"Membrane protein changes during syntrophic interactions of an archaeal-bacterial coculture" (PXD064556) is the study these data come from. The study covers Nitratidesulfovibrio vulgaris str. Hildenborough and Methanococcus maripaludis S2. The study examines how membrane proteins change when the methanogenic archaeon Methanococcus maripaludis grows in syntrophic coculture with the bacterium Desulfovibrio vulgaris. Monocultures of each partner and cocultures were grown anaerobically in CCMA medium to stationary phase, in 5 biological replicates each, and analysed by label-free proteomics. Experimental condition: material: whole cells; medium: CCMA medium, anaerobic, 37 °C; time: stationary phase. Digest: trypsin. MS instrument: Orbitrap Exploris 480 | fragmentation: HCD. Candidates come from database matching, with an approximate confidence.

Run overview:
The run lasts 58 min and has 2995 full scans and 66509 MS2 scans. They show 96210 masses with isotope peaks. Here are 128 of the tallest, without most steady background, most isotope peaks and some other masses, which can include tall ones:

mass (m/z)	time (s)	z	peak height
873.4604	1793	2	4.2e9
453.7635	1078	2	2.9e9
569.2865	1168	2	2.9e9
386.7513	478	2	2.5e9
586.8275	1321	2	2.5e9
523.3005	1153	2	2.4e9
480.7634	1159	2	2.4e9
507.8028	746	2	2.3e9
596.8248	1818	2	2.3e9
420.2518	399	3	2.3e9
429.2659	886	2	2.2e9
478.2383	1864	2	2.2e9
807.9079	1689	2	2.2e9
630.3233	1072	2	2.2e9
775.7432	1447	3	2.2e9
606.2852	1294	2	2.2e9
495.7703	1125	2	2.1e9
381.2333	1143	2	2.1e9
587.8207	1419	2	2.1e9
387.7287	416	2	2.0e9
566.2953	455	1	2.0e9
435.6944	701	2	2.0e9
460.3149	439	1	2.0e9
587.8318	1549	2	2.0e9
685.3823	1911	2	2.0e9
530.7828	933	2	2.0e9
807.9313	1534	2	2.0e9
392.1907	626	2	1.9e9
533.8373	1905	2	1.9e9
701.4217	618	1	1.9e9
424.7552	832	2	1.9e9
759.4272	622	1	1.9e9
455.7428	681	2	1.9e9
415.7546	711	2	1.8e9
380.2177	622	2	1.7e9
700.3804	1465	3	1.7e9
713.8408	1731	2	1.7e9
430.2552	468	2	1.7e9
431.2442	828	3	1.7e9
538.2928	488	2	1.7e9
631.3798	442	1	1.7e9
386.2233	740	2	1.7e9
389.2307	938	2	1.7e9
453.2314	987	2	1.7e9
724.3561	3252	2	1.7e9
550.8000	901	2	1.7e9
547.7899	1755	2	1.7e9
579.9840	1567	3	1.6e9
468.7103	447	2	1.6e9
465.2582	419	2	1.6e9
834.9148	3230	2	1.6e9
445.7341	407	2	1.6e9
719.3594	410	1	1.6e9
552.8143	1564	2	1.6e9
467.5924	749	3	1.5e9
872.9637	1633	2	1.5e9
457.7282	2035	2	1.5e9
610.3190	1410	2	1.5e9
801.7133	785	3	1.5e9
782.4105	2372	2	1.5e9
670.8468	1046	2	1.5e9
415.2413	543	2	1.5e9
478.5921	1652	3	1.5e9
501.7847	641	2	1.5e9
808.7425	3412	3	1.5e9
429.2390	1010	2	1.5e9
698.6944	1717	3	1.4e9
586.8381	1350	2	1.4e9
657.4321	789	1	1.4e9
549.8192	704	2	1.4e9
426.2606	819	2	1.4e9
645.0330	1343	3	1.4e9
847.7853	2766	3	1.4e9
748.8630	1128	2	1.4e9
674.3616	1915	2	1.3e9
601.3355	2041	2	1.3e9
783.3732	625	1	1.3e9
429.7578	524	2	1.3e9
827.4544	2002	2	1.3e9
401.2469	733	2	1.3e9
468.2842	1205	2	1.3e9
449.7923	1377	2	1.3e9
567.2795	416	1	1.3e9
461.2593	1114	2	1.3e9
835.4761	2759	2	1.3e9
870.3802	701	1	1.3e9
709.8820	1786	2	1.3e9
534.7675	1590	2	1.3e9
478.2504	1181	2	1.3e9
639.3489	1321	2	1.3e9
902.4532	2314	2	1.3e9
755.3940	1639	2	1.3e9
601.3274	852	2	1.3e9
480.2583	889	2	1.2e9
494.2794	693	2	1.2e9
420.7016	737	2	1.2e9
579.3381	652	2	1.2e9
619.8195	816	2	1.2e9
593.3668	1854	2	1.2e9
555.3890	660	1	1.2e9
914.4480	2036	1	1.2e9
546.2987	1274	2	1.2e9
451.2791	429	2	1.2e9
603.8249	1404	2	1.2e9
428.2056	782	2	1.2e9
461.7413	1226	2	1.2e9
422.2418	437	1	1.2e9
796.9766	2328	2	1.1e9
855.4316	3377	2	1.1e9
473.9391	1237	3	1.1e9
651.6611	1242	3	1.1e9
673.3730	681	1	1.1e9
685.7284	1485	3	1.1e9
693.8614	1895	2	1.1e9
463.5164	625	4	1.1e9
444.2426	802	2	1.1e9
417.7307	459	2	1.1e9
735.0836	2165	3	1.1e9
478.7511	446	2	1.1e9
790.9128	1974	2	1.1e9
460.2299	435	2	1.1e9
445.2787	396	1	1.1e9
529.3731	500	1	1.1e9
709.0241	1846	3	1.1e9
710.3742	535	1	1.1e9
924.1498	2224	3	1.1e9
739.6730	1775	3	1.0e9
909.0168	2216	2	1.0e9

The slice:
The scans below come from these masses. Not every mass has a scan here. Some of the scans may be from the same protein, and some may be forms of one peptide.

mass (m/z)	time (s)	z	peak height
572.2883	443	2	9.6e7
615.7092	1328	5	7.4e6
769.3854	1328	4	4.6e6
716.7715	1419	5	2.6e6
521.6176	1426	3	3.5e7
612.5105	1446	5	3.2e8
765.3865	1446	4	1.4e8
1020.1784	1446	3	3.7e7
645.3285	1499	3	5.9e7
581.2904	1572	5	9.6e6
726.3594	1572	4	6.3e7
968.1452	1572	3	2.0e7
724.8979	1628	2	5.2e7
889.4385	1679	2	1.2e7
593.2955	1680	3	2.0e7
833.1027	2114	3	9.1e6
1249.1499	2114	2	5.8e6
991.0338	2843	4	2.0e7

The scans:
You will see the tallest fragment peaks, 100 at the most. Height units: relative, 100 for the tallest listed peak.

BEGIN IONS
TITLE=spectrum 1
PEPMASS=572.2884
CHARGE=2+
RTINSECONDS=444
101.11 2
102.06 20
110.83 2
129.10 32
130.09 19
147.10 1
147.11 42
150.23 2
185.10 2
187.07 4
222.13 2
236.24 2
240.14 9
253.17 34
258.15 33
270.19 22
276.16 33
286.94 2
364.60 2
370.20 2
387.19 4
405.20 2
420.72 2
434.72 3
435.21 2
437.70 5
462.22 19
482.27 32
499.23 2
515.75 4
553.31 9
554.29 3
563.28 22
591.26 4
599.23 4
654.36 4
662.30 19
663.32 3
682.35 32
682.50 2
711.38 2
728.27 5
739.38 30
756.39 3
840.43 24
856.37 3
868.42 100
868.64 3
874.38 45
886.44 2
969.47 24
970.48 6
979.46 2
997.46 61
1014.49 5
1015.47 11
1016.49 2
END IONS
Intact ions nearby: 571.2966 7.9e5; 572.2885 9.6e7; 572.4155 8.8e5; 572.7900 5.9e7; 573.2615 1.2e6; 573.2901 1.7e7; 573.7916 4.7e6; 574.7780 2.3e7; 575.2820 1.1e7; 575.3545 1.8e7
Fragment annotation:
147.11	y1
276.16	y2
405.20	y3
462.22	y4
591.26	y5
662.30	y6
874.38	y8
437.70	y8^2
515.75	y9^2
270.19	b2
482.27	b4
553.31	b5
682.35	b6
739.38	b7
370.20	b7^2
868.42	b8
434.72	b8^2
997.46	b9
499.23	b9^2
129.10	y1-18
130.09	y1-17
258.15	y2-18
387.19	y3-18
856.37	y8-18
253.17	b2-17
979.46	b9-18
654.36	a6
711.38	a7
840.43	a8
969.47	a9
563.28	precursor-18^2
187.07	int. DA
599.23	int. PDAEGE
101.11	imm. K
102.06	imm. E
Call: IRPDAEGEEK [0.99]

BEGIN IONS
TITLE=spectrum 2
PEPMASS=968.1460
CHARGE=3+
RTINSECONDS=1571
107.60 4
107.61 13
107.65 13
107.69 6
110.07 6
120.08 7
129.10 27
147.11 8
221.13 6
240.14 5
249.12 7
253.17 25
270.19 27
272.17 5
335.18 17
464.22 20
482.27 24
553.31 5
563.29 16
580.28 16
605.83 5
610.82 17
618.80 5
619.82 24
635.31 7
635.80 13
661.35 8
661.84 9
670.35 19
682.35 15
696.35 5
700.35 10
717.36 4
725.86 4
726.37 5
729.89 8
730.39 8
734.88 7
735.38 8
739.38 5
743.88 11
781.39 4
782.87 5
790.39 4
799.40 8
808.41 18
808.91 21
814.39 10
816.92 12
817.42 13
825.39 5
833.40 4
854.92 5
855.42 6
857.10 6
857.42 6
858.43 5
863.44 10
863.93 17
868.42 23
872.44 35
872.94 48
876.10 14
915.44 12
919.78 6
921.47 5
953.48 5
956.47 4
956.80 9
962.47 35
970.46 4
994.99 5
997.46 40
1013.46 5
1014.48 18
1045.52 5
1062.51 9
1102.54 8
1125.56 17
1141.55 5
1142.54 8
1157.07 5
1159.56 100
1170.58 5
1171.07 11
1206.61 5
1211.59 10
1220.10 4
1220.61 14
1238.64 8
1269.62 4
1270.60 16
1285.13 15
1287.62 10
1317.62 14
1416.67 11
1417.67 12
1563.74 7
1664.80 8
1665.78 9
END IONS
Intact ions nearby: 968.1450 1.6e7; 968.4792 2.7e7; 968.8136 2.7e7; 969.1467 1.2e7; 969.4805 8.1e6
Compared with scan 1, the neutral mass is about 1758.85 Da heavier. Shared peaks include scan 1's b2, b4, b5, b6, b7, b8, b9 and y1.
Fragment annotation:
147.11	y1
335.18	y3
464.22	y4
563.29	y5
700.35	y6
814.39	y7
915.44	y8
1062.51	y9
1159.56	y10
580.28	y10^2
1287.62	y11
1416.67	y12
1563.74	y13
1664.80	y14
953.48	y16^2
270.19	b2
482.27	b4
553.31	b5
682.35	b6
739.38	b7
868.42	b8
997.46	b9
1125.56	b10
1238.64	b11
619.82	b11^2
670.35	b12^2
743.88	b13^2
808.41	b14^2
872.44	b15^2
1170.58	b20^2
1220.10	b21^2
129.10	y1-18
1141.55	y10-18
1142.54	y10-17
1269.62	y11-18
1270.60	y11-17
635.31	y11-18^2
635.80	y11-17^2
253.17	b2-17
610.82	b11-18^2
661.35	b12-18^2
734.88	b13-18^2
799.40	b14-18^2
863.44	b15-18^2
863.93	b15-17^2
1211.59	b21-17^2
962.47	precursor-17^3
221.13	int. TF-28
249.12	int. TF
696.35	int. PFTNHV
110.07	imm. H
120.08	imm. F
661.84	b12-18^2 13C
735.38	b13-18^2 13C
808.91	b14^2 13C
872.94	b15^2 13C
1171.07	b20^2 13C
1417.67	y12 13C
Call: IRPDAEGEEKLTFEQPFTNHVEGMK [0.99]

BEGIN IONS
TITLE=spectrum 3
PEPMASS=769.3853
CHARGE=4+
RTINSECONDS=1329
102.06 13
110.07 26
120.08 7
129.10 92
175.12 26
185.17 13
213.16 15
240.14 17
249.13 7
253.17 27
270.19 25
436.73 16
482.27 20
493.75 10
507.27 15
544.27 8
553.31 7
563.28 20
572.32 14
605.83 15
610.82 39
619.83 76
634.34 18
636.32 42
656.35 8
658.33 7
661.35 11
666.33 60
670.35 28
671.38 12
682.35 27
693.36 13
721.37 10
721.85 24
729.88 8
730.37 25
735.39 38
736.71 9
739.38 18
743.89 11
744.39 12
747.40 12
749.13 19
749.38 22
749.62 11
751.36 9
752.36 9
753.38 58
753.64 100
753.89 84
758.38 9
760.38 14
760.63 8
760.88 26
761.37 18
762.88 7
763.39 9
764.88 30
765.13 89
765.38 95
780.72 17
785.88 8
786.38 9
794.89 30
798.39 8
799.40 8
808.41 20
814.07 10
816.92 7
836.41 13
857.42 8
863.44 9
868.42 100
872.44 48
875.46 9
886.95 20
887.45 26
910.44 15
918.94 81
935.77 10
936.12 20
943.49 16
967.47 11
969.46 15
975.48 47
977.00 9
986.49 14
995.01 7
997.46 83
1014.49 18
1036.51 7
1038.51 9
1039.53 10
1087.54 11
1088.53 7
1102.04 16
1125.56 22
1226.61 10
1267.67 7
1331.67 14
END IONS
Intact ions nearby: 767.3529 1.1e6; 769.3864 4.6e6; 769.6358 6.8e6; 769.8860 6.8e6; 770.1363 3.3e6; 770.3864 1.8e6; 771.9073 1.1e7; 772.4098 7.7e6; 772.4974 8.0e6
Against scan 2, the neutral mass is about 172.10 Da heavier. Shared peaks include scan 2's b7, b8, b9, b10, b11^2, b12^2, b13^2 and b14^2. Moved by the same mass: that scan's y3 to 507.27 (y4 here), y4 to 636.32 (y5 here), y5 to 735.39 (y6 here), y6 to 872.44 (y7 here), y7 to 986.49 (y8 here).
Fragment annotation:
175.12	y1
507.27	y4
636.32	y5
735.39	y6
872.44	y7
436.73	y7^2
986.49	y8
493.75	y8^2
1087.54	y9
544.27	y9^2
1331.67	y11
666.33	y11^2
730.37	y12^2
794.89	y13^2
918.94	y15^2
975.48	y16^2
1039.53	y17^2
693.36	y17^3
798.39	y20^3
270.19	b2
482.27	b4
553.31	b5
682.35	b6
739.38	b7
868.42	b8
997.46	b9
1125.56	b10
563.28	b10^2
619.83	b11^2
670.35	b12^2
743.89	b13^2
808.41	b14^2
1102.04	b19^2
780.72	b20^3
967.47	b25^3
572.32	y5-64
969.46	y8-17
1267.67	y11-64
634.34	y11-64^2
721.85	y12-17^2
762.88	y13-64^2
785.88	y13-18^2
886.95	y15-64^2
910.44	y15-17^2
943.49	y16-64^2
253.17	b2-17
721.37	b7-18
610.82	b11-18^2
661.35	b12-18^2
799.40	b14-18^2
863.44	b15-18^2
1036.51	b18-17^2
753.38	precursor-64^4
764.88	precursor-18^4
765.13	precursor-17^4
249.13	int. TF
102.06	imm. E
110.07	imm. H
120.08	imm. F
744.39	b13^2 13C
753.64	precursor-64^4 13C
753.89	precursor-64^4 13C2
765.38	precursor-17^4 13C
786.38	y13-18^2 13C
887.45	y15-64^2 13C
Call: IRPDAEGEEKLTFEQPFTNHVEGM(+15.99)KR [0.99]

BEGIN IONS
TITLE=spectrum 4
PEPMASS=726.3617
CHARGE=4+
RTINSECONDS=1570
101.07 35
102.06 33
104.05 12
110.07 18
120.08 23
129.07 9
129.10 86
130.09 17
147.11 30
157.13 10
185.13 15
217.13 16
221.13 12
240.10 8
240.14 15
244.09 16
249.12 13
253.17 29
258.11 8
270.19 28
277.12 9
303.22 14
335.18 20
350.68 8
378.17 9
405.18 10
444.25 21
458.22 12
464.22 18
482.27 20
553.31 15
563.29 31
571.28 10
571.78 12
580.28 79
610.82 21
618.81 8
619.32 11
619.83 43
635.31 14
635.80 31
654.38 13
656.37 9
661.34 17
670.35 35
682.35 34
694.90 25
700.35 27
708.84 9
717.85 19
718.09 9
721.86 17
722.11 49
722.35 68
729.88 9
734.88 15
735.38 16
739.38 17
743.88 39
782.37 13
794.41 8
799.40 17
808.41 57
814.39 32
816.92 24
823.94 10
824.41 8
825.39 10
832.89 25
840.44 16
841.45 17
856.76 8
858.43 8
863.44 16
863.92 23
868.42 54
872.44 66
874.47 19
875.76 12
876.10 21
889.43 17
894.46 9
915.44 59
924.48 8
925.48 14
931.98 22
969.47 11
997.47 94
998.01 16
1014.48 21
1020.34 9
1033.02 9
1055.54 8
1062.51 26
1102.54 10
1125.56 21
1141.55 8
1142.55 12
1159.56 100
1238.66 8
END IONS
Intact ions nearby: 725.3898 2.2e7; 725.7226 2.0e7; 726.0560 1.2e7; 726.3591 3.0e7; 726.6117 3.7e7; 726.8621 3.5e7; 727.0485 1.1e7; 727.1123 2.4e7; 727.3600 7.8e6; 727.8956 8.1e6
The same neutral mass as scan 2, at another charge and at about the same time. Shared peaks include that scan's y4, y5, y6, y7, y8, y9, y10 and y10^2.
Fragment annotation:
147.11	y1
335.18	y3
464.22	y4
563.29	y5
700.35	y6
350.68	y6^2
814.39	y7
915.44	y8
458.22	y8^2
1062.51	y9
1159.56	y10
580.28	y10^2
708.84	y12^2
782.37	y13^2
832.89	y14^2
889.43	y15^2
270.19	b2
482.27	b4
553.31	b5
682.35	b6
739.38	b7
868.42	b8
997.47	b9
1125.56	b10
619.83	b11^2
670.35	b12^2
743.88	b13^2
808.41	b14^2
872.44	b15^2
856.76	b22^3
875.76	b23^3
129.10	y1-18
130.09	y1-17
1141.55	y10-18
571.28	y10-18^2
571.78	y10-17^2
635.31	y11-18^2
635.80	y11-17^2
253.17	b2-17
722.35	b7-17
610.82	b11-18^2
661.34	b12-18^2
734.88	b13-18^2
799.40	b14-18^2
863.44	b15-18^2
863.92	b15-17^2
969.47	a9
721.86	precursor-18^4
722.11	precursor-17^4
221.13	int. TF-28
240.10	int. EQ-18
249.12	int. TF
258.11	int. EQ
277.12	int. FE
378.17	int. TFE
405.18	int. FEQ
101.07	imm. Q
102.06	imm. E
104.05	imm. M
110.07	imm. H
120.08	imm. F
735.38	b13-18^2 13C
876.10	b23^3 13C
Call: IRPDAEGEEKLTFEQPFTNHVEGMK [0.99]

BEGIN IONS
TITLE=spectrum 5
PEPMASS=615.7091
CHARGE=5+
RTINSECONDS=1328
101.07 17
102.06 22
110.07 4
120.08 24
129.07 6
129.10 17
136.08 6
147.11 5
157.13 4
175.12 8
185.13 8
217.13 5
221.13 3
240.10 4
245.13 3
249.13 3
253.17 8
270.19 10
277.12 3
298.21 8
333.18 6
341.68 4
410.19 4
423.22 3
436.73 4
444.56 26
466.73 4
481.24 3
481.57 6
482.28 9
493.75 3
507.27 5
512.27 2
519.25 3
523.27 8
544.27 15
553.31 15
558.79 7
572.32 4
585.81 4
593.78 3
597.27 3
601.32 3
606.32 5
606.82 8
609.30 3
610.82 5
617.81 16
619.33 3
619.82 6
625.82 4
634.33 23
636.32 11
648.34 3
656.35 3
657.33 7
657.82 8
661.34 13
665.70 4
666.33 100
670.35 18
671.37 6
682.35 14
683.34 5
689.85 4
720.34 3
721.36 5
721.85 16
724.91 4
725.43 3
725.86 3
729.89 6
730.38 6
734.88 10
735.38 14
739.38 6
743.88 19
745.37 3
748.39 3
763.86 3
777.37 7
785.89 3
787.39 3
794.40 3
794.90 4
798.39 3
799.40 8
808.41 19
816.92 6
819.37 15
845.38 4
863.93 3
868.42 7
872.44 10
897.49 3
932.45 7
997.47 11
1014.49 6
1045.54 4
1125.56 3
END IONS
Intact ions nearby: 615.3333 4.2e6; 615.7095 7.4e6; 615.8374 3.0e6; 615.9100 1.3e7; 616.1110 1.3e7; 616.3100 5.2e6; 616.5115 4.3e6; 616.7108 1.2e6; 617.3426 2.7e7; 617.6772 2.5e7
Same neutral mass as scan 3, in a different charge state and at about the same time. Shared peaks include that scan's y5, y6, y7, y7^2, y8^2, y9^2, y11^2 and y20^3.
Fragment annotation:
175.12	y1
507.27	y4
636.32	y5
735.38	y6
872.44	y7
436.73	y7^2
493.75	y8^2
544.27	y9^2
617.81	y10^2
666.33	y11^2
444.56	y11^3
798.39	y20^3
270.19	b2
482.28	b4
553.31	b5
682.35	b6
341.68	b6^2
739.38	b7
868.42	b8
997.47	b9
1125.56	b10
619.82	b11^2
670.35	b12^2
743.88	b13^2
808.41	b14^2
572.32	y5-64
512.27	y9-64^2
585.81	y10-64^2
609.30	y10-17^2
634.33	y11-64^2
657.33	y11-18^2
657.82	y11-17^2
721.85	y12-17^2
785.89	y13-18^2
253.17	b2-17
721.36	b7-18
610.82	b11-18^2
661.34	b12-18^2
734.88	b13-18^2
799.40	b14-18^2
217.13	int. PF-28
221.13	int. TF-28
245.13	int. PF
249.13	int. TF
277.12	int. FE
101.07	imm. Q
102.06	imm. E
110.07	imm. H
120.08	imm. F
Call: IRPDAEGEEKLTFEQPFTNHVEGM(+15.99)KR [0.99]

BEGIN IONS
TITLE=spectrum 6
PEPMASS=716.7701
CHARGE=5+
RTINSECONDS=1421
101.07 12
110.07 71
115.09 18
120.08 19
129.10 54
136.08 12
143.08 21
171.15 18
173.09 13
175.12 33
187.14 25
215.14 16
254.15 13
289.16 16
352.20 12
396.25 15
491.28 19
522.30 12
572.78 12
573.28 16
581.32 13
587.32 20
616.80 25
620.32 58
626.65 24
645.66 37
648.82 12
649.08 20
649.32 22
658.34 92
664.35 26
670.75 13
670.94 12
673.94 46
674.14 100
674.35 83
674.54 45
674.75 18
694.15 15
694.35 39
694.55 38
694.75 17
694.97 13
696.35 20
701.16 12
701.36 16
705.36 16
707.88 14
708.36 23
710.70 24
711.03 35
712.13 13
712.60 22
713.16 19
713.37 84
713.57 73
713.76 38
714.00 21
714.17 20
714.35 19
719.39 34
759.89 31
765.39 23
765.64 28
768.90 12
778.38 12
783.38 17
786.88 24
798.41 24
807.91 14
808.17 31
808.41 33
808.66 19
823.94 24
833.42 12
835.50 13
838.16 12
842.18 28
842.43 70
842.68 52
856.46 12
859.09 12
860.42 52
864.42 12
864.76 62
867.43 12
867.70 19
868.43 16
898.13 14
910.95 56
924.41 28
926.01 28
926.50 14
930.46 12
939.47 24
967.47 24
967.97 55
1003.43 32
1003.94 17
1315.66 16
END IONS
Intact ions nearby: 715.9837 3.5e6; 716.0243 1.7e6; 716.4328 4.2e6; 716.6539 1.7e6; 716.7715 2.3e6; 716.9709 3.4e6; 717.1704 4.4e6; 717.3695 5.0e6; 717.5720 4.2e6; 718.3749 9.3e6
Fragment annotation:
175.12	y1
491.28	y4
620.32	y5
719.39	y6
856.46	y7
1315.66	y11
658.34	y11^2
786.88	y13^2
860.42	y14^2
910.95	y15^2
967.47	y16^2
930.46	y24^3
673.94	y28^5
694.15	y29^5
215.14	b2
352.20	b3
522.30	b4
396.25	b6^2
759.89	b13^2
823.94	b14^2
587.32	b15^3
649.32	y11-18^2
778.38	y13-17^2
187.14	a2
713.16	precursor-18^5
713.37	precursor-17^5
696.35	int. PFTNHV
101.07	imm. Q
110.07	imm. H
120.08	imm. F
674.14	y28^5 13C
674.35	y28^5 13C2
674.54	y28^5 13C3
694.35	y29^5 13C
694.55	y29^5 13C2
694.75	y29^5 13C3
713.57	precursor-17^5 13C
713.76	precursor-17^5 13C2
967.97	y16^2 13C
Call: LTHK(+42.01)IRPDAEGEEKLTFEQPFTNHVEGMKR [0.95]

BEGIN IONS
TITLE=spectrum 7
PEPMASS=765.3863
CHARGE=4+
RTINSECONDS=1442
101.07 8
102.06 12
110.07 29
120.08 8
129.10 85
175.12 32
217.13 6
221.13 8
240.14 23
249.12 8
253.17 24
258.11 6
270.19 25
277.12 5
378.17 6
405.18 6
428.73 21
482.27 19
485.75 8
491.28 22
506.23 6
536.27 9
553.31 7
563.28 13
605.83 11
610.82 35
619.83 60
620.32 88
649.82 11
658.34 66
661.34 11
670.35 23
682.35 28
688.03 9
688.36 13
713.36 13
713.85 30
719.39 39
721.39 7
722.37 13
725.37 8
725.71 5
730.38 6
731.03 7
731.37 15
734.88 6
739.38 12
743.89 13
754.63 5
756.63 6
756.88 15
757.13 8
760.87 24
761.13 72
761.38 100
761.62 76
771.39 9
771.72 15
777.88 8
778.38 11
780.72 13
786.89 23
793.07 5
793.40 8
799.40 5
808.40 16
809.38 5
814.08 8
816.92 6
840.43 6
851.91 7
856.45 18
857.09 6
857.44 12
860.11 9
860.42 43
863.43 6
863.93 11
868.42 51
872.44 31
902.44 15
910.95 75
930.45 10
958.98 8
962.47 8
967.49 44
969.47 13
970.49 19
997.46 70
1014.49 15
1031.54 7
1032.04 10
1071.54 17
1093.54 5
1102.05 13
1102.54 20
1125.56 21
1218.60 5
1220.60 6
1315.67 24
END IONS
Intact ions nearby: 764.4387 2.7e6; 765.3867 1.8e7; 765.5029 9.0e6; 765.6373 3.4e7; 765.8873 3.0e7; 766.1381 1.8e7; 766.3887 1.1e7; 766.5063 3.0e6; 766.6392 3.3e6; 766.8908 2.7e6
Compared with scan 5, the neutral mass is about 15.99 Da lighter. The peaks in common include that scan's b8, b9, b10, b11^2, b12^2, b13^2, b14^2 and y1. Moved by the same mass, divided by the ion's charge: scan 5's y4 to 491.28, y5 to 620.32, y6 to 719.39, y7 to 856.45, y7^2 to 428.73.
Fragment annotation:
175.12	y1
491.28	y4
620.32	y5
719.39	y6
856.45	y7
428.73	y7^2
970.49	y8
485.75	y8^2
1071.54	y9
536.27	y9^2
1218.60	y10
1315.67	y11
658.34	y11^2
722.37	y12^2
786.89	y13^2
860.42	y14^2
910.95	y15^2
967.49	y16^2
1031.54	y17^2
688.03	y17^3
731.03	y18^3
793.07	y20^3
930.45	y24^3
270.19	b2
482.27	b4
553.31	b5
682.35	b6
739.38	b7
868.42	b8
997.46	b9
1125.56	b10
563.28	b10^2
619.83	b11^2
670.35	b12^2
743.89	b13^2
808.40	b14^2
872.44	b15^2
1102.05	b19^2
780.72	b20^3
649.82	y11-17^2
713.36	y12-18^2
713.85	y12-17^2
777.88	y13-18^2
851.91	y14-17^2
902.44	y15-17^2
958.98	y16-17^2
253.17	b2-17
610.82	b11-18^2
661.34	b12-18^2
734.88	b13-18^2
799.40	b14-18^2
863.43	b15-18^2
863.93	b15-17^2
1093.54	b19-17^2
840.43	a8
969.47	a9
761.13	precursor-17^4
221.13	int. TF-28
249.12	int. TF
258.11	int. EQ
277.12	int. FE
378.17	int. TFE
405.18	int. FEQ
506.23	int. TFEQ
101.07	imm. Q
102.06	imm. E
110.07	imm. H
120.08	imm. F
688.36	y17^3 13C
731.37	y18^3 13C
761.38	precursor-17^4 13C
761.62	precursor-17^4 13C2
778.38	y13-18^2 13C
793.40	y20^3 13C
1032.04	y17^2 13C
1102.54	b19^2 13C
Call: IRPDAEGEEKLTFEQPFTNHVEGMKR [0.99]

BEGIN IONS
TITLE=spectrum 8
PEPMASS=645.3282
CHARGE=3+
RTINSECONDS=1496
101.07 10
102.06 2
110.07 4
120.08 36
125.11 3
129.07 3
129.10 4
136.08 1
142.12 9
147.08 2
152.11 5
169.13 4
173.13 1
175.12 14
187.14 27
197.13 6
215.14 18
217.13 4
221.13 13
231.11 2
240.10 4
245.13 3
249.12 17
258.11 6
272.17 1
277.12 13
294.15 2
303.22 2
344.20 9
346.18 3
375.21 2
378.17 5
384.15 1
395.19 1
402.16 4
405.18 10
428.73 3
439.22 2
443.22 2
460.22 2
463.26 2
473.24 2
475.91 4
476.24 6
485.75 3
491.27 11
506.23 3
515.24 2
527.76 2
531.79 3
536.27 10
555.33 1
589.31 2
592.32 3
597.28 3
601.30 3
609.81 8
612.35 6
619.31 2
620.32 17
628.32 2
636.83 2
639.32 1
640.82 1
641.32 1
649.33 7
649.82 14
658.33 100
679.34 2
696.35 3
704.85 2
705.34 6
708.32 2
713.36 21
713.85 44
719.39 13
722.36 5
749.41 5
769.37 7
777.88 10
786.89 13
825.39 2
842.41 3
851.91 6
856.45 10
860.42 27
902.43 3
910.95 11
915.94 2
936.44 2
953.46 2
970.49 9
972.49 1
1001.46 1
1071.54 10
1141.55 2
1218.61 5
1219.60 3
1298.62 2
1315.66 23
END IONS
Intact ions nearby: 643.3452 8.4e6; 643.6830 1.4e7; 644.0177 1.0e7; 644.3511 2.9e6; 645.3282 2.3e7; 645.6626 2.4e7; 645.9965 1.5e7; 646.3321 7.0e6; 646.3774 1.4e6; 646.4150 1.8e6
Compared with scan 7, this peptide measures about 1124.55 Da lighter. Shared peaks include scan 7's y9^2, y10, y11, y11^2, y12^2, y13^2, y14^2 and y15^2.
Fragment annotation:
175.12	y1
303.22	y2
491.27	y4
620.32	y5
719.39	y6
856.45	y7
428.73	y7^2
970.49	y8
485.75	y8^2
1071.54	y9
536.27	y9^2
1218.61	y10
609.81	y10^2
1315.66	y11
658.33	y11^2
722.36	y12^2
786.89	y13^2
860.42	y14^2
910.95	y15^2
215.14	b2
619.31	b5
953.46	y8-17
527.76	y9-17^2
649.33	y11-18^2
649.82	y11-17^2
713.36	y12-18^2
713.85	y12-17^2
777.88	y13-18^2
851.91	y14-17^2
902.43	y15-17^2
197.13	b2-18
344.20	b3-18
473.24	b4-18
601.30	b5-18
187.14	a2
639.32	precursor-18^3
217.13	int. PF-28
221.13	int. TF-28
231.11	int. TF-18
240.10	int. EQ-18
245.13	int. PF
249.12	int. TF
258.11	int. EQ
277.12	int. FE
346.18	int. PFT
378.17	int. TFE
405.18	int. FEQ
460.22	int. PFTN
506.23	int. TFEQ
597.28	int. PFTNH
696.35	int. PFTNHV
101.07	imm. Q
102.06	imm. E
110.07	imm. H
120.08	imm. F
Call: LTFEQPFTNHVEGMKR [0.99]

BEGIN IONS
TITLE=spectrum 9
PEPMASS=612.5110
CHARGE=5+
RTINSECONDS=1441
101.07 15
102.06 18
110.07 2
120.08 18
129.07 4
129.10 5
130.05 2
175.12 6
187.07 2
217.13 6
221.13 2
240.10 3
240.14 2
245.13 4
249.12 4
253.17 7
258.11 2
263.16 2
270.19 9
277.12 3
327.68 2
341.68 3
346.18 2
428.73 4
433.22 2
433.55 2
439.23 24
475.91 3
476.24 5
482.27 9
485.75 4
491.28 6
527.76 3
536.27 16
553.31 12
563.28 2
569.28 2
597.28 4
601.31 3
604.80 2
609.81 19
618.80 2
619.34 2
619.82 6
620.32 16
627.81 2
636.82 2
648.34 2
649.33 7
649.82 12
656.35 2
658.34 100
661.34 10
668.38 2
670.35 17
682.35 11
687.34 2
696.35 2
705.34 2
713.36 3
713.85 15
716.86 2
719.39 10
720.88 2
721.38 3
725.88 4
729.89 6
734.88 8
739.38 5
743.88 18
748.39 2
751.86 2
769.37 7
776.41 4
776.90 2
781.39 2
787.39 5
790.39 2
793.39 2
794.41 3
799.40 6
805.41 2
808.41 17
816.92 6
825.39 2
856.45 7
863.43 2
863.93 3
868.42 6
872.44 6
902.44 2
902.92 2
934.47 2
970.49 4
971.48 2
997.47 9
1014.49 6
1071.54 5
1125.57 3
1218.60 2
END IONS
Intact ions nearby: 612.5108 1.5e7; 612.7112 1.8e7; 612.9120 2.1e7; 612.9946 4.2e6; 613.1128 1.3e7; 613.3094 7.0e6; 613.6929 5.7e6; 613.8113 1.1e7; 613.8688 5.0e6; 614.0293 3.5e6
Same neutral mass as scan 7, at another charge and at about the same time. Recurring here: scan 7's y7, y7^2, y8, y8^2, y9, y9^2, y10 and y11^2.
Fragment annotation:
175.12	y1
491.28	y4
620.32	y5
719.39	y6
856.45	y7
428.73	y7^2
970.49	y8
485.75	y8^2
1071.54	y9
536.27	y9^2
1218.60	y10
609.81	y10^2
658.34	y11^2
439.23	y11^3
270.19	b2
482.27	b4
553.31	b5
682.35	b6
341.68	b6^2
739.38	b7
868.42	b8
997.47	b9
1125.57	b10
563.28	b10^2
619.82	b11^2
670.35	b12^2
743.88	b13^2
808.41	b14^2
872.44	b15^2
527.76	y9-17^2
649.33	y11-18^2
649.82	y11-17^2
713.36	y12-18^2
713.85	y12-17^2
902.44	y15-17^2
253.17	b2-17
661.34	b12-18^2
734.88	b13-18^2
799.40	b14-18^2
863.43	b15-18^2
863.93	b15-17^2
187.07	int. DA
217.13	int. PF-28
221.13	int. TF-28
240.10	int. EQ-18
245.13	int. PF
249.12	int. TF
258.11	int. EQ
277.12	int. FE
346.18	int. PFT
597.28	int. PFTNH
696.35	int. PFTNHV
101.07	imm. Q
102.06	imm. E
110.07	imm. H
120.08	imm. F
Call: IRPDAEGEEKLTFEQPFTNHVEGMKR [0.99]

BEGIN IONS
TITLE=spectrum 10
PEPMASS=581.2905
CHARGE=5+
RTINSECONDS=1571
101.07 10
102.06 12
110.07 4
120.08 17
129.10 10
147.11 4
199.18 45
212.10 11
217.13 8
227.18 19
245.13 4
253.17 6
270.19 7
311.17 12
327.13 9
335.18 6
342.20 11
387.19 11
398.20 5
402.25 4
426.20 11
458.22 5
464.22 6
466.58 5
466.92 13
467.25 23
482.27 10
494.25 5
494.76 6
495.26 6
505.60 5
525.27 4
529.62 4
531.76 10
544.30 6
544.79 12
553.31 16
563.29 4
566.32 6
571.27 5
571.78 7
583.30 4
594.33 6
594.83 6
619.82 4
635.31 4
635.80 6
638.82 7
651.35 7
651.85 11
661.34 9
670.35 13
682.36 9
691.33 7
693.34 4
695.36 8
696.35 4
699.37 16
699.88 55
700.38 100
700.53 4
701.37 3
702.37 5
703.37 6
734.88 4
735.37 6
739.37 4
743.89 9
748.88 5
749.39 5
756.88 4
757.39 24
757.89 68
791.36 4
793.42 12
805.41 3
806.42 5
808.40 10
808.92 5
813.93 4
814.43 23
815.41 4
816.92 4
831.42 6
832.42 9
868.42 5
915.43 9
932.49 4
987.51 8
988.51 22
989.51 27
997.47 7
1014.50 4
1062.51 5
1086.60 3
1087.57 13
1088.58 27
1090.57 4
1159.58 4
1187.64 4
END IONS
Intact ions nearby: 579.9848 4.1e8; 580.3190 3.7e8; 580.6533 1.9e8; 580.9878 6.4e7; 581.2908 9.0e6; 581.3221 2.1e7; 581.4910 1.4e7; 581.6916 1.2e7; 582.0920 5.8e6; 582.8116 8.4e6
The same neutral mass as scan 2, in a different charge state and at about the same time. Shared peaks include scan 2's b14^2, y1, y3, y4, y5, y8, y9 and y10.
Fragment annotation:
147.11	y1
335.18	y3
464.22	y4
563.29	y5
915.43	y8
458.22	y8^2
1062.51	y9
531.76	y9^2
1159.58	y10
387.19	y10^3
270.19	b2
482.27	b4
553.31	b5
682.36	b6
739.37	b7
868.42	b8
997.47	b9
619.82	b11^2
670.35	b12^2
743.89	b13^2
808.40	b14^2
129.10	y1-18
571.27	y10-18^2
571.78	y10-17^2
635.31	y11-18^2
635.80	y11-17^2
253.17	b2-17
426.20	b8-17^2
661.34	b12-18^2
734.88	b13-18^2
735.37	b13-17^2
696.35	int. PFTNHV
101.07	imm. Q
102.06	imm. E
110.07	imm. H
120.08	imm. F
Call: IRPDAEGEEKLTFEQPFTNHVEGMK [0.99]
Likely interfering peptide: ILDPNVVGVEHYGVAR (3+), giving b2 227.18, b3 342.20, y6 702.37, y7 831.42, y9 987.51

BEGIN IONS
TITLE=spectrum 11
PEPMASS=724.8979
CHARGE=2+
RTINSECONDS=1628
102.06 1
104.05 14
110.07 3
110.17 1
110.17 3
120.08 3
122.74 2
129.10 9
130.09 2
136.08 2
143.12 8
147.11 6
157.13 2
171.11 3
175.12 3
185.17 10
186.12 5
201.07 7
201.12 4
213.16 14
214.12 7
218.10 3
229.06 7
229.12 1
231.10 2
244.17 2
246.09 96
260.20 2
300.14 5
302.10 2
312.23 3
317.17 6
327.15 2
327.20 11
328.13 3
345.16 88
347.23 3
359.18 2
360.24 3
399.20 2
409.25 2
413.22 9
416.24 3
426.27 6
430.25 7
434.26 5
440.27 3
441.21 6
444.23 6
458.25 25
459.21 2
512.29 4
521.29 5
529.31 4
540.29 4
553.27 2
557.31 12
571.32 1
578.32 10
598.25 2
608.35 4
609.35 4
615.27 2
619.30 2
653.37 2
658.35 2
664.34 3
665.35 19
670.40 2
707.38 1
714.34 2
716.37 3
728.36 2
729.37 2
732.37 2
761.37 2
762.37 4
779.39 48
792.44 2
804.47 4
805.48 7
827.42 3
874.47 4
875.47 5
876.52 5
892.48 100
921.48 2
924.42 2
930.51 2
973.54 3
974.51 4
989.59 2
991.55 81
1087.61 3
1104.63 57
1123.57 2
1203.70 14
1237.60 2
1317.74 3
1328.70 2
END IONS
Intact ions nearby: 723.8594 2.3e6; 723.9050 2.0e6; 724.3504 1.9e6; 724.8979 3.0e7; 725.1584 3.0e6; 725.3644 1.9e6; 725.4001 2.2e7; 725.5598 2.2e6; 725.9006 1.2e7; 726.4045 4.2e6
Fragment annotation:
147.11	y1
260.20	y2
347.23	y3
434.26	y4
521.29	y5
578.32	y6
665.35	y7
779.39	y8
892.48	y9
991.55	y10
1104.63	y11
1203.70	y12
1317.74	y13
246.09	b2
345.16	b3
458.25	b4
557.31	b5
670.40	b6
129.10	y1-18
130.09	y1-17
762.37	y8-17
874.47	y9-18
973.54	y10-18
974.51	y10-17
1087.61	y11-17
229.06	b2-17
328.13	b3-17
540.29	b5-17
653.37	b6-17
218.10	a2
317.17	a3
430.25	a4
185.17	int. VL-28
186.12	int. NV-28
201.12	int. SI
213.16	int. VL
214.12	int. NV
312.23	int. VLV
327.20	int. NVL
426.27	int. NVLV
104.05	imm. M
Call: MNVLVINSGSSSIK [0.99]

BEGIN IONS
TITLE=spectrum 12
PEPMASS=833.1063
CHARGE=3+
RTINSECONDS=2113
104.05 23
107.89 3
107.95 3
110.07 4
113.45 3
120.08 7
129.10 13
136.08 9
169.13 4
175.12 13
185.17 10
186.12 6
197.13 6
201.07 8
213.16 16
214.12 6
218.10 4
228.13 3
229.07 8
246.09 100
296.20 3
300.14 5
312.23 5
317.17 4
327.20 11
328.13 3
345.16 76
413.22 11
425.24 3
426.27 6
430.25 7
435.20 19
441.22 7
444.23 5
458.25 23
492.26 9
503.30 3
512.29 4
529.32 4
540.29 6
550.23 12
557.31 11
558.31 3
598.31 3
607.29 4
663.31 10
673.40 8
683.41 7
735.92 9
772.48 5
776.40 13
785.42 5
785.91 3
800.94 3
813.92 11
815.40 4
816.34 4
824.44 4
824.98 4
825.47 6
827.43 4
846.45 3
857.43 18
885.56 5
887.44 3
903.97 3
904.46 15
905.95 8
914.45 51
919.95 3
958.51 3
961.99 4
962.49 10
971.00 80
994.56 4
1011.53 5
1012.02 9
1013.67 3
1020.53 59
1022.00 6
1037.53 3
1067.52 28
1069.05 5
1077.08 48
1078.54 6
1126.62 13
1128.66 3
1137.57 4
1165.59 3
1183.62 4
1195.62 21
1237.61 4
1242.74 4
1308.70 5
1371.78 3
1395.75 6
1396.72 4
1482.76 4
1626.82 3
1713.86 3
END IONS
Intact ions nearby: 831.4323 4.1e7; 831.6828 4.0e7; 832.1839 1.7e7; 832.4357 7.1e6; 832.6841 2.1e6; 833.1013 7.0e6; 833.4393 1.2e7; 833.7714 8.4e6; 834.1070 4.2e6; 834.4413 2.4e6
Relative to scan 11, this peptide measures about 1048.52 Da heavier. Recurring here: that scan's b2, b3, b4 and b5. Moved by the same mass: scan 11's y1 to 1195.62 (y9 here), y2 to 1308.70 (y10 here), y3 to 1395.75 (y11 here), y4 to 1482.76 (y12 here), y6 to 1626.82 (y14 here).
Fragment annotation:
175.12	y1
435.20	y3
550.23	y4
663.31	y5
776.40	y6
904.46	y7
1067.52	y8
1195.62	y9
598.31	y9^2
1308.70	y10
1395.75	y11
1482.76	y12
1626.82	y14
813.92	y14^2
1713.86	y15
857.43	y15^2
914.45	y16^2
971.00	y17^2
1020.53	y18^2
1077.08	y19^2
1126.62	y20^2
1183.62	y21^2
246.09	b2
345.16	b3
458.25	b4
557.31	b5
887.44	y7-17
905.95	y16-17^2
961.99	y17-18^2
962.49	y17-17^2
1011.53	y18-18^2
1012.02	y18-17^2
229.07	b2-17
328.13	b3-17
441.22	b4-17
540.29	b5-17
218.10	a2
317.17	a3
430.25	a4
529.32	a5
827.43	precursor-17^3
185.17	int. VL-28
186.12	int. NV-28
213.16	int. VL
214.12	int. NV
228.13	int. IN
312.23	int. VLV
327.20	int. NVL
426.27	int. NVLV
104.05	imm. M
136.08	imm. Y
Call: MNVLVINSGSSSIKYQLIDMER [0.99]

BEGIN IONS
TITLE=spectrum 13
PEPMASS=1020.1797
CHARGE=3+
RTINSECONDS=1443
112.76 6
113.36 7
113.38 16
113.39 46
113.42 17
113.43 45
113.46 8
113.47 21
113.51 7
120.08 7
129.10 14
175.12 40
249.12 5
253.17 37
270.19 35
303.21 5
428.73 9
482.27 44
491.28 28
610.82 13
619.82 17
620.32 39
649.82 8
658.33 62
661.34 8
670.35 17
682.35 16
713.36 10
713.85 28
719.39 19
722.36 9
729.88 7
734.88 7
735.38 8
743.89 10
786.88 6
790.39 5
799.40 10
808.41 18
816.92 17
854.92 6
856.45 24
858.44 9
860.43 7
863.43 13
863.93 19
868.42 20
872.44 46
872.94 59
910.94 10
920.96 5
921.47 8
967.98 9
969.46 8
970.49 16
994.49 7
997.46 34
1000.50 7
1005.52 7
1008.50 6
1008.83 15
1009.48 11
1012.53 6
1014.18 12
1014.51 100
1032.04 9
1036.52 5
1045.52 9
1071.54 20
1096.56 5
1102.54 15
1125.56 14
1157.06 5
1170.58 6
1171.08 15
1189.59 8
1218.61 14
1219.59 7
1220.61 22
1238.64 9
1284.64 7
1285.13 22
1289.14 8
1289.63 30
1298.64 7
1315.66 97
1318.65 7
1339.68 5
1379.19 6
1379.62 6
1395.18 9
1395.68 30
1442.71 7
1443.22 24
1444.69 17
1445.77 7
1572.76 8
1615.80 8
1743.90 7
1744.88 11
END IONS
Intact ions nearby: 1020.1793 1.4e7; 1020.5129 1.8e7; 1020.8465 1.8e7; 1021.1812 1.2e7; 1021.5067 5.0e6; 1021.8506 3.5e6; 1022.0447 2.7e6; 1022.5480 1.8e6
The same neutral mass as scan 7, in a different charge state and at about the same time. The peaks in common include that scan's y9, y10, y11, y11^2, y12^2, y13^2, y14^2 and y15^2.
Fragment annotation:
175.12	y1
303.21	y2
491.28	y4
620.32	y5
719.39	y6
856.45	y7
428.73	y7^2
970.49	y8
1071.54	y9
1218.61	y10
1315.66	y11
658.33	y11^2
722.36	y12^2
1572.76	y13
786.88	y13^2
860.43	y14^2
910.94	y15^2
1289.14	y22^2
1395.18	y24^2
270.19	b2
482.27	b4
682.35	b6
868.42	b8
997.46	b9
1125.56	b10
1238.64	b11
619.82	b11^2
1339.68	b12
670.35	b12^2
743.89	b13^2
1615.80	b14
808.41	b14^2
872.44	b15^2
920.96	b16^2
994.49	b17^2
1170.58	b20^2
1284.64	b22^2
1442.71	b25^2
1298.64	y11-17
649.82	y11-17^2
713.36	y12-18^2
713.85	y12-17^2
253.17	b2-17
610.82	b11-18^2
661.34	b12-18^2
734.88	b13-18^2
735.38	b13-17^2
799.40	b14-18^2
863.43	b15-18^2
863.93	b15-17^2
1036.52	b18-17^2
969.46	a9
1014.18	precursor-18^3
1014.51	precursor-17^3
249.12	int. TF
120.08	imm. F
872.94	b15^2 13C
921.47	b16^2 13C
1171.08	b20^2 13C
Call: IRPDAEGEEKLTFEQPFTNHVEGMKR [0.99]

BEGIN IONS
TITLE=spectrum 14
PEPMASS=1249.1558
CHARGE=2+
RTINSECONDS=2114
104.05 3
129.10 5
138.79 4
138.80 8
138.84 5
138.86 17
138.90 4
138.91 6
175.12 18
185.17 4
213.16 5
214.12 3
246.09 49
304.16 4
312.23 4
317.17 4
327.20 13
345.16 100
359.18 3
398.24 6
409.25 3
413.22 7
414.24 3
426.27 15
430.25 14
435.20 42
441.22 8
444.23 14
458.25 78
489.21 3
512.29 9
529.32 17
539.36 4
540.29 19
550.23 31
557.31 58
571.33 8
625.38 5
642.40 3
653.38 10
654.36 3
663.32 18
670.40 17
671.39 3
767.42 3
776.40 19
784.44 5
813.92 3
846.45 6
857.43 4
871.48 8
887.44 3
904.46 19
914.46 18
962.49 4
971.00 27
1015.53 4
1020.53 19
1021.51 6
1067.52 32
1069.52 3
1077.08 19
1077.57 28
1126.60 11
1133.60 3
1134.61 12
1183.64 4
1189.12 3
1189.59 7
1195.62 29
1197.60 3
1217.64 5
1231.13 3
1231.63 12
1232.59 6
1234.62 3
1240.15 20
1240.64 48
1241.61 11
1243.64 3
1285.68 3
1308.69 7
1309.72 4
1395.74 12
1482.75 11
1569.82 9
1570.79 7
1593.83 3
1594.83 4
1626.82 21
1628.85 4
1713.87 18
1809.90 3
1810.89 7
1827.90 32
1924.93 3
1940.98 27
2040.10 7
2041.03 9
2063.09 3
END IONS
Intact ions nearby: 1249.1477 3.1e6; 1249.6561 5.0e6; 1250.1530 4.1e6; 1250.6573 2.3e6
Same neutral mass as scan 12, at another charge and at about the same time. Shared peaks include scan 12's y15, y15^2, y16^2, y17^2, y18^2, y19^2, y20^2 and y21^2.
Fragment annotation:
175.12	y1
304.16	y2
435.20	y3
550.23	y4
663.32	y5
776.40	y6
904.46	y7
1067.52	y8
1195.62	y9
1308.69	y10
1395.74	y11
1569.82	y13
1626.82	y14
813.92	y14^2
1713.87	y15
857.43	y15^2
1827.90	y16
914.46	y16^2
1940.98	y17
971.00	y17^2
1020.53	y18^2
1077.08	y19^2
1126.60	y20^2
1183.64	y21^2
246.09	b2
345.16	b3
458.25	b4
557.31	b5
670.40	b6
784.44	b7
871.48	b8
1015.53	b10
1189.59	b12
1593.83	b15
2063.09	b19
887.44	y7-17
1809.90	y16-18
1810.89	y16-17
962.49	y17-17^2
441.22	b4-17
540.29	b5-17
653.38	b6-17
767.42	b7-17
317.17	a3
430.25	a4
529.32	a5
642.40	a6
1240.15	precursor-18^2
1240.64	precursor-17^2
185.17	int. VL-28
213.16	int. VL
214.12	int. NV
312.23	int. VLV
327.20	int. NVL
414.24	int. VINS
426.27	int. NVLV
489.21	int. IDME
104.05	imm. M
1594.83	b15 13C
Call: MNVLVINSGSSSIKYQLIDMER [0.99]

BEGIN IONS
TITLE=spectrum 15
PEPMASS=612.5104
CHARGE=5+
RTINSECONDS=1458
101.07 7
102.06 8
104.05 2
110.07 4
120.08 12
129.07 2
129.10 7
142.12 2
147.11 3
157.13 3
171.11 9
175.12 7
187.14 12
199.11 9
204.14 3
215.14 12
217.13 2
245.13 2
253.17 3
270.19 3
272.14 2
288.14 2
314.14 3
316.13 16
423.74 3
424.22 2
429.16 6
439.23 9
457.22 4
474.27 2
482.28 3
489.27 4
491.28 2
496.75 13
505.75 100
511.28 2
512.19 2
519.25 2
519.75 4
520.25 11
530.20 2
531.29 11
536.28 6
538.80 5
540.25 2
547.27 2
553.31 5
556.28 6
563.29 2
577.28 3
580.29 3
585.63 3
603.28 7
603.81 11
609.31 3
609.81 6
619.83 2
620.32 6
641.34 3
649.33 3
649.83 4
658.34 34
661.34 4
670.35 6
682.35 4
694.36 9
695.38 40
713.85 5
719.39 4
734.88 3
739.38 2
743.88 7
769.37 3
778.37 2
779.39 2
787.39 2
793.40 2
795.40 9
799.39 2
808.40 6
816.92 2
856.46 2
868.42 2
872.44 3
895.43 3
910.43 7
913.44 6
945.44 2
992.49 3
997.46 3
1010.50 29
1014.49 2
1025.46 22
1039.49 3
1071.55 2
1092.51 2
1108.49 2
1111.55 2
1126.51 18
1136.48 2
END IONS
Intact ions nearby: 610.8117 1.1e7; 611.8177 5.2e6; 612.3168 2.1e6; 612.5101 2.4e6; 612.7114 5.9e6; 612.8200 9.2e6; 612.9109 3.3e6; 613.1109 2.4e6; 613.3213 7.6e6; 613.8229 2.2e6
The same neutral mass as scan 7, at another charge and at about the same time. The peaks in common include that scan's y1, y4, y5, y6, y7, y9, y9^2 and y11^2.
Fragment annotation:
175.12	y1
491.28	y4
620.32	y5
719.39	y6
856.46	y7
1071.55	y9
536.28	y9^2
609.81	y10^2
658.34	y11^2
439.23	y11^3
270.19	b2
482.28	b4
553.31	b5
682.35	b6
739.38	b7
868.42	b8
997.46	b9
563.29	b10^2
619.83	b11^2
670.35	b12^2
743.88	b13^2
808.40	b14^2
872.44	b15^2
649.33	y11-18^2
649.83	y11-17^2
713.85	y12-17^2
778.37	y13-17^2
253.17	b2-17
661.34	b12-18^2
734.88	b13-18^2
799.39	b14-18^2
101.07	imm. Q
102.06	imm. E
104.05	imm. M
110.07	imm. H
120.08	imm. F
Call: IRPDAEGEEKLTFEQPFTNHVEGMKR [0.99]

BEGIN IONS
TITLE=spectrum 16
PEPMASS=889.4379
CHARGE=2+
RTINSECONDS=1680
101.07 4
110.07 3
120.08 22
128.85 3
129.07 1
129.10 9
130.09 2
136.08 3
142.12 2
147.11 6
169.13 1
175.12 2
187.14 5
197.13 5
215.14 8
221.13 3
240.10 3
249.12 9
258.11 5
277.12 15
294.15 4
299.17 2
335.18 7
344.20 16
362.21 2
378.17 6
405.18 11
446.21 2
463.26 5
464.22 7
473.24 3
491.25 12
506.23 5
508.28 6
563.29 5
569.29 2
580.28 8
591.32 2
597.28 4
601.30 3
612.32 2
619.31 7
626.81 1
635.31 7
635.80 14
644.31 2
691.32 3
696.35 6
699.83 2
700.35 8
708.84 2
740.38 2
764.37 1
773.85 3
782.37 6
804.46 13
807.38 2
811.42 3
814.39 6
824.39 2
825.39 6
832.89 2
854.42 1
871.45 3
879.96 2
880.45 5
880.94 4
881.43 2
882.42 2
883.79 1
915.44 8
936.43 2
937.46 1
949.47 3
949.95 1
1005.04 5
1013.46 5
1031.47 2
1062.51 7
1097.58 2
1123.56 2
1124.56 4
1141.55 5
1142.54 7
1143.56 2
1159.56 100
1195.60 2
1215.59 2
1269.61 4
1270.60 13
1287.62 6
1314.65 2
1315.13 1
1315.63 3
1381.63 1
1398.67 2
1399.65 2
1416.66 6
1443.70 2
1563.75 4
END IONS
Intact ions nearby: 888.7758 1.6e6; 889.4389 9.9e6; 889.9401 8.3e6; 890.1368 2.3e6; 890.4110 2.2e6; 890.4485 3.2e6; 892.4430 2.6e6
Against scan 8, the neutral mass is about 156.10 Da lighter. Recurring here: scan 8's b2 and b5. Shifted by that mass: scan 8's y2 to 147.11 (y1 here), y4 to 335.18 (y3 here), y5 to 464.22 (y4 here), y6 to 563.29 (y5 here), y7 to 700.35 (y6 here).
Fragment annotation:
147.11	y1
335.18	y3
464.22	y4
563.29	y5
700.35	y6
814.39	y7
915.44	y8
1062.51	y9
1159.56	y10
580.28	y10^2
1287.62	y11
644.31	y11^2
1416.66	y12
708.84	y12^2
1563.75	y13
782.37	y13^2
832.89	y14^2
215.14	b2
362.21	b3
491.25	b4
619.31	b5
1215.59	b10
1314.65	b11
1443.70	b12
129.10	y1-18
130.09	y1-17
446.21	y4-18
1141.55	y10-18
1142.54	y10-17
1269.61	y11-18
1270.60	y11-17
635.31	y11-18^2
635.80	y11-17^2
1398.67	y12-18
1399.65	y12-17
699.83	y12-18^2
773.85	y13-17^2
824.39	y14-17^2
197.13	b2-18
344.20	b3-18
473.24	b4-18
601.30	b5-18
807.38	b14-18^2
187.14	a2
463.26	a4
591.32	a5
221.13	int. TF-28
240.10	int. EQ-18
249.12	int. TF
258.11	int. EQ
277.12	int. FE
378.17	int. TFE
405.18	int. FEQ
506.23	int. TFEQ
597.28	int. PFTNH
696.35	int. PFTNHV
101.07	imm. Q
110.07	imm. H
120.08	imm. F
Call: LTFEQPFTNHVEGMK [0.99]

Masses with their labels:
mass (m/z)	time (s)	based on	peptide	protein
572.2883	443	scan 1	IRPDAEGEEK	ackA
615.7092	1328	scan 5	IRPDAEGEEKLTFEQPFTNHVEGM(+15.99)KR	ackA
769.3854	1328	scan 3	IRPDAEGEEKLTFEQPFTNHVEGM(+15.99)KR	ackA
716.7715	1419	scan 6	LTHK(+42.01)IRPDAEGEEKLTFEQPFTNHVEGMKR	ackA
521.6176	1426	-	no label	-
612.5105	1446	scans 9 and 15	IRPDAEGEEKLTFEQPFTNHVEGMKR	ackA
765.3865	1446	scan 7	IRPDAEGEEKLTFEQPFTNHVEGMKR	ackA
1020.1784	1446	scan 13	IRPDAEGEEKLTFEQPFTNHVEGMKR	ackA
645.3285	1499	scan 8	LTFEQPFTNHVEGMKR	ackA
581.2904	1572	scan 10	IRPDAEGEEKLTFEQPFTNHVEGMK	ackA
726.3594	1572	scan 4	IRPDAEGEEKLTFEQPFTNHVEGMK	ackA
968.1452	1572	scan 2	IRPDAEGEEKLTFEQPFTNHVEGMK	ackA
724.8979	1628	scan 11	MNVLVINSGSSSIK	ackA
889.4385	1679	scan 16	LTFEQPFTNHVEGMK	ackA
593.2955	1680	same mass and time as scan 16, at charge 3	LTFEQPFTNHVEGMK	ackA
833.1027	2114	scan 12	MNVLVINSGSSSIKYQLIDMER	ackA
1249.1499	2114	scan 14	MNVLVINSGSSSIKYQLIDMER	ackA
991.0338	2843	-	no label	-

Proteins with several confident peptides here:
- Scans 1, 2, 3, 4, 5, 6, 7, 8, 9, 10, 11, 12, 13, 14, 15 and 16: 8 peptides of Acetate kinase (ackA, Q726S6, Nitratidesulfovibrio vulgaris). These scans cover residues 1-22 and 41-70 of its 402 residues.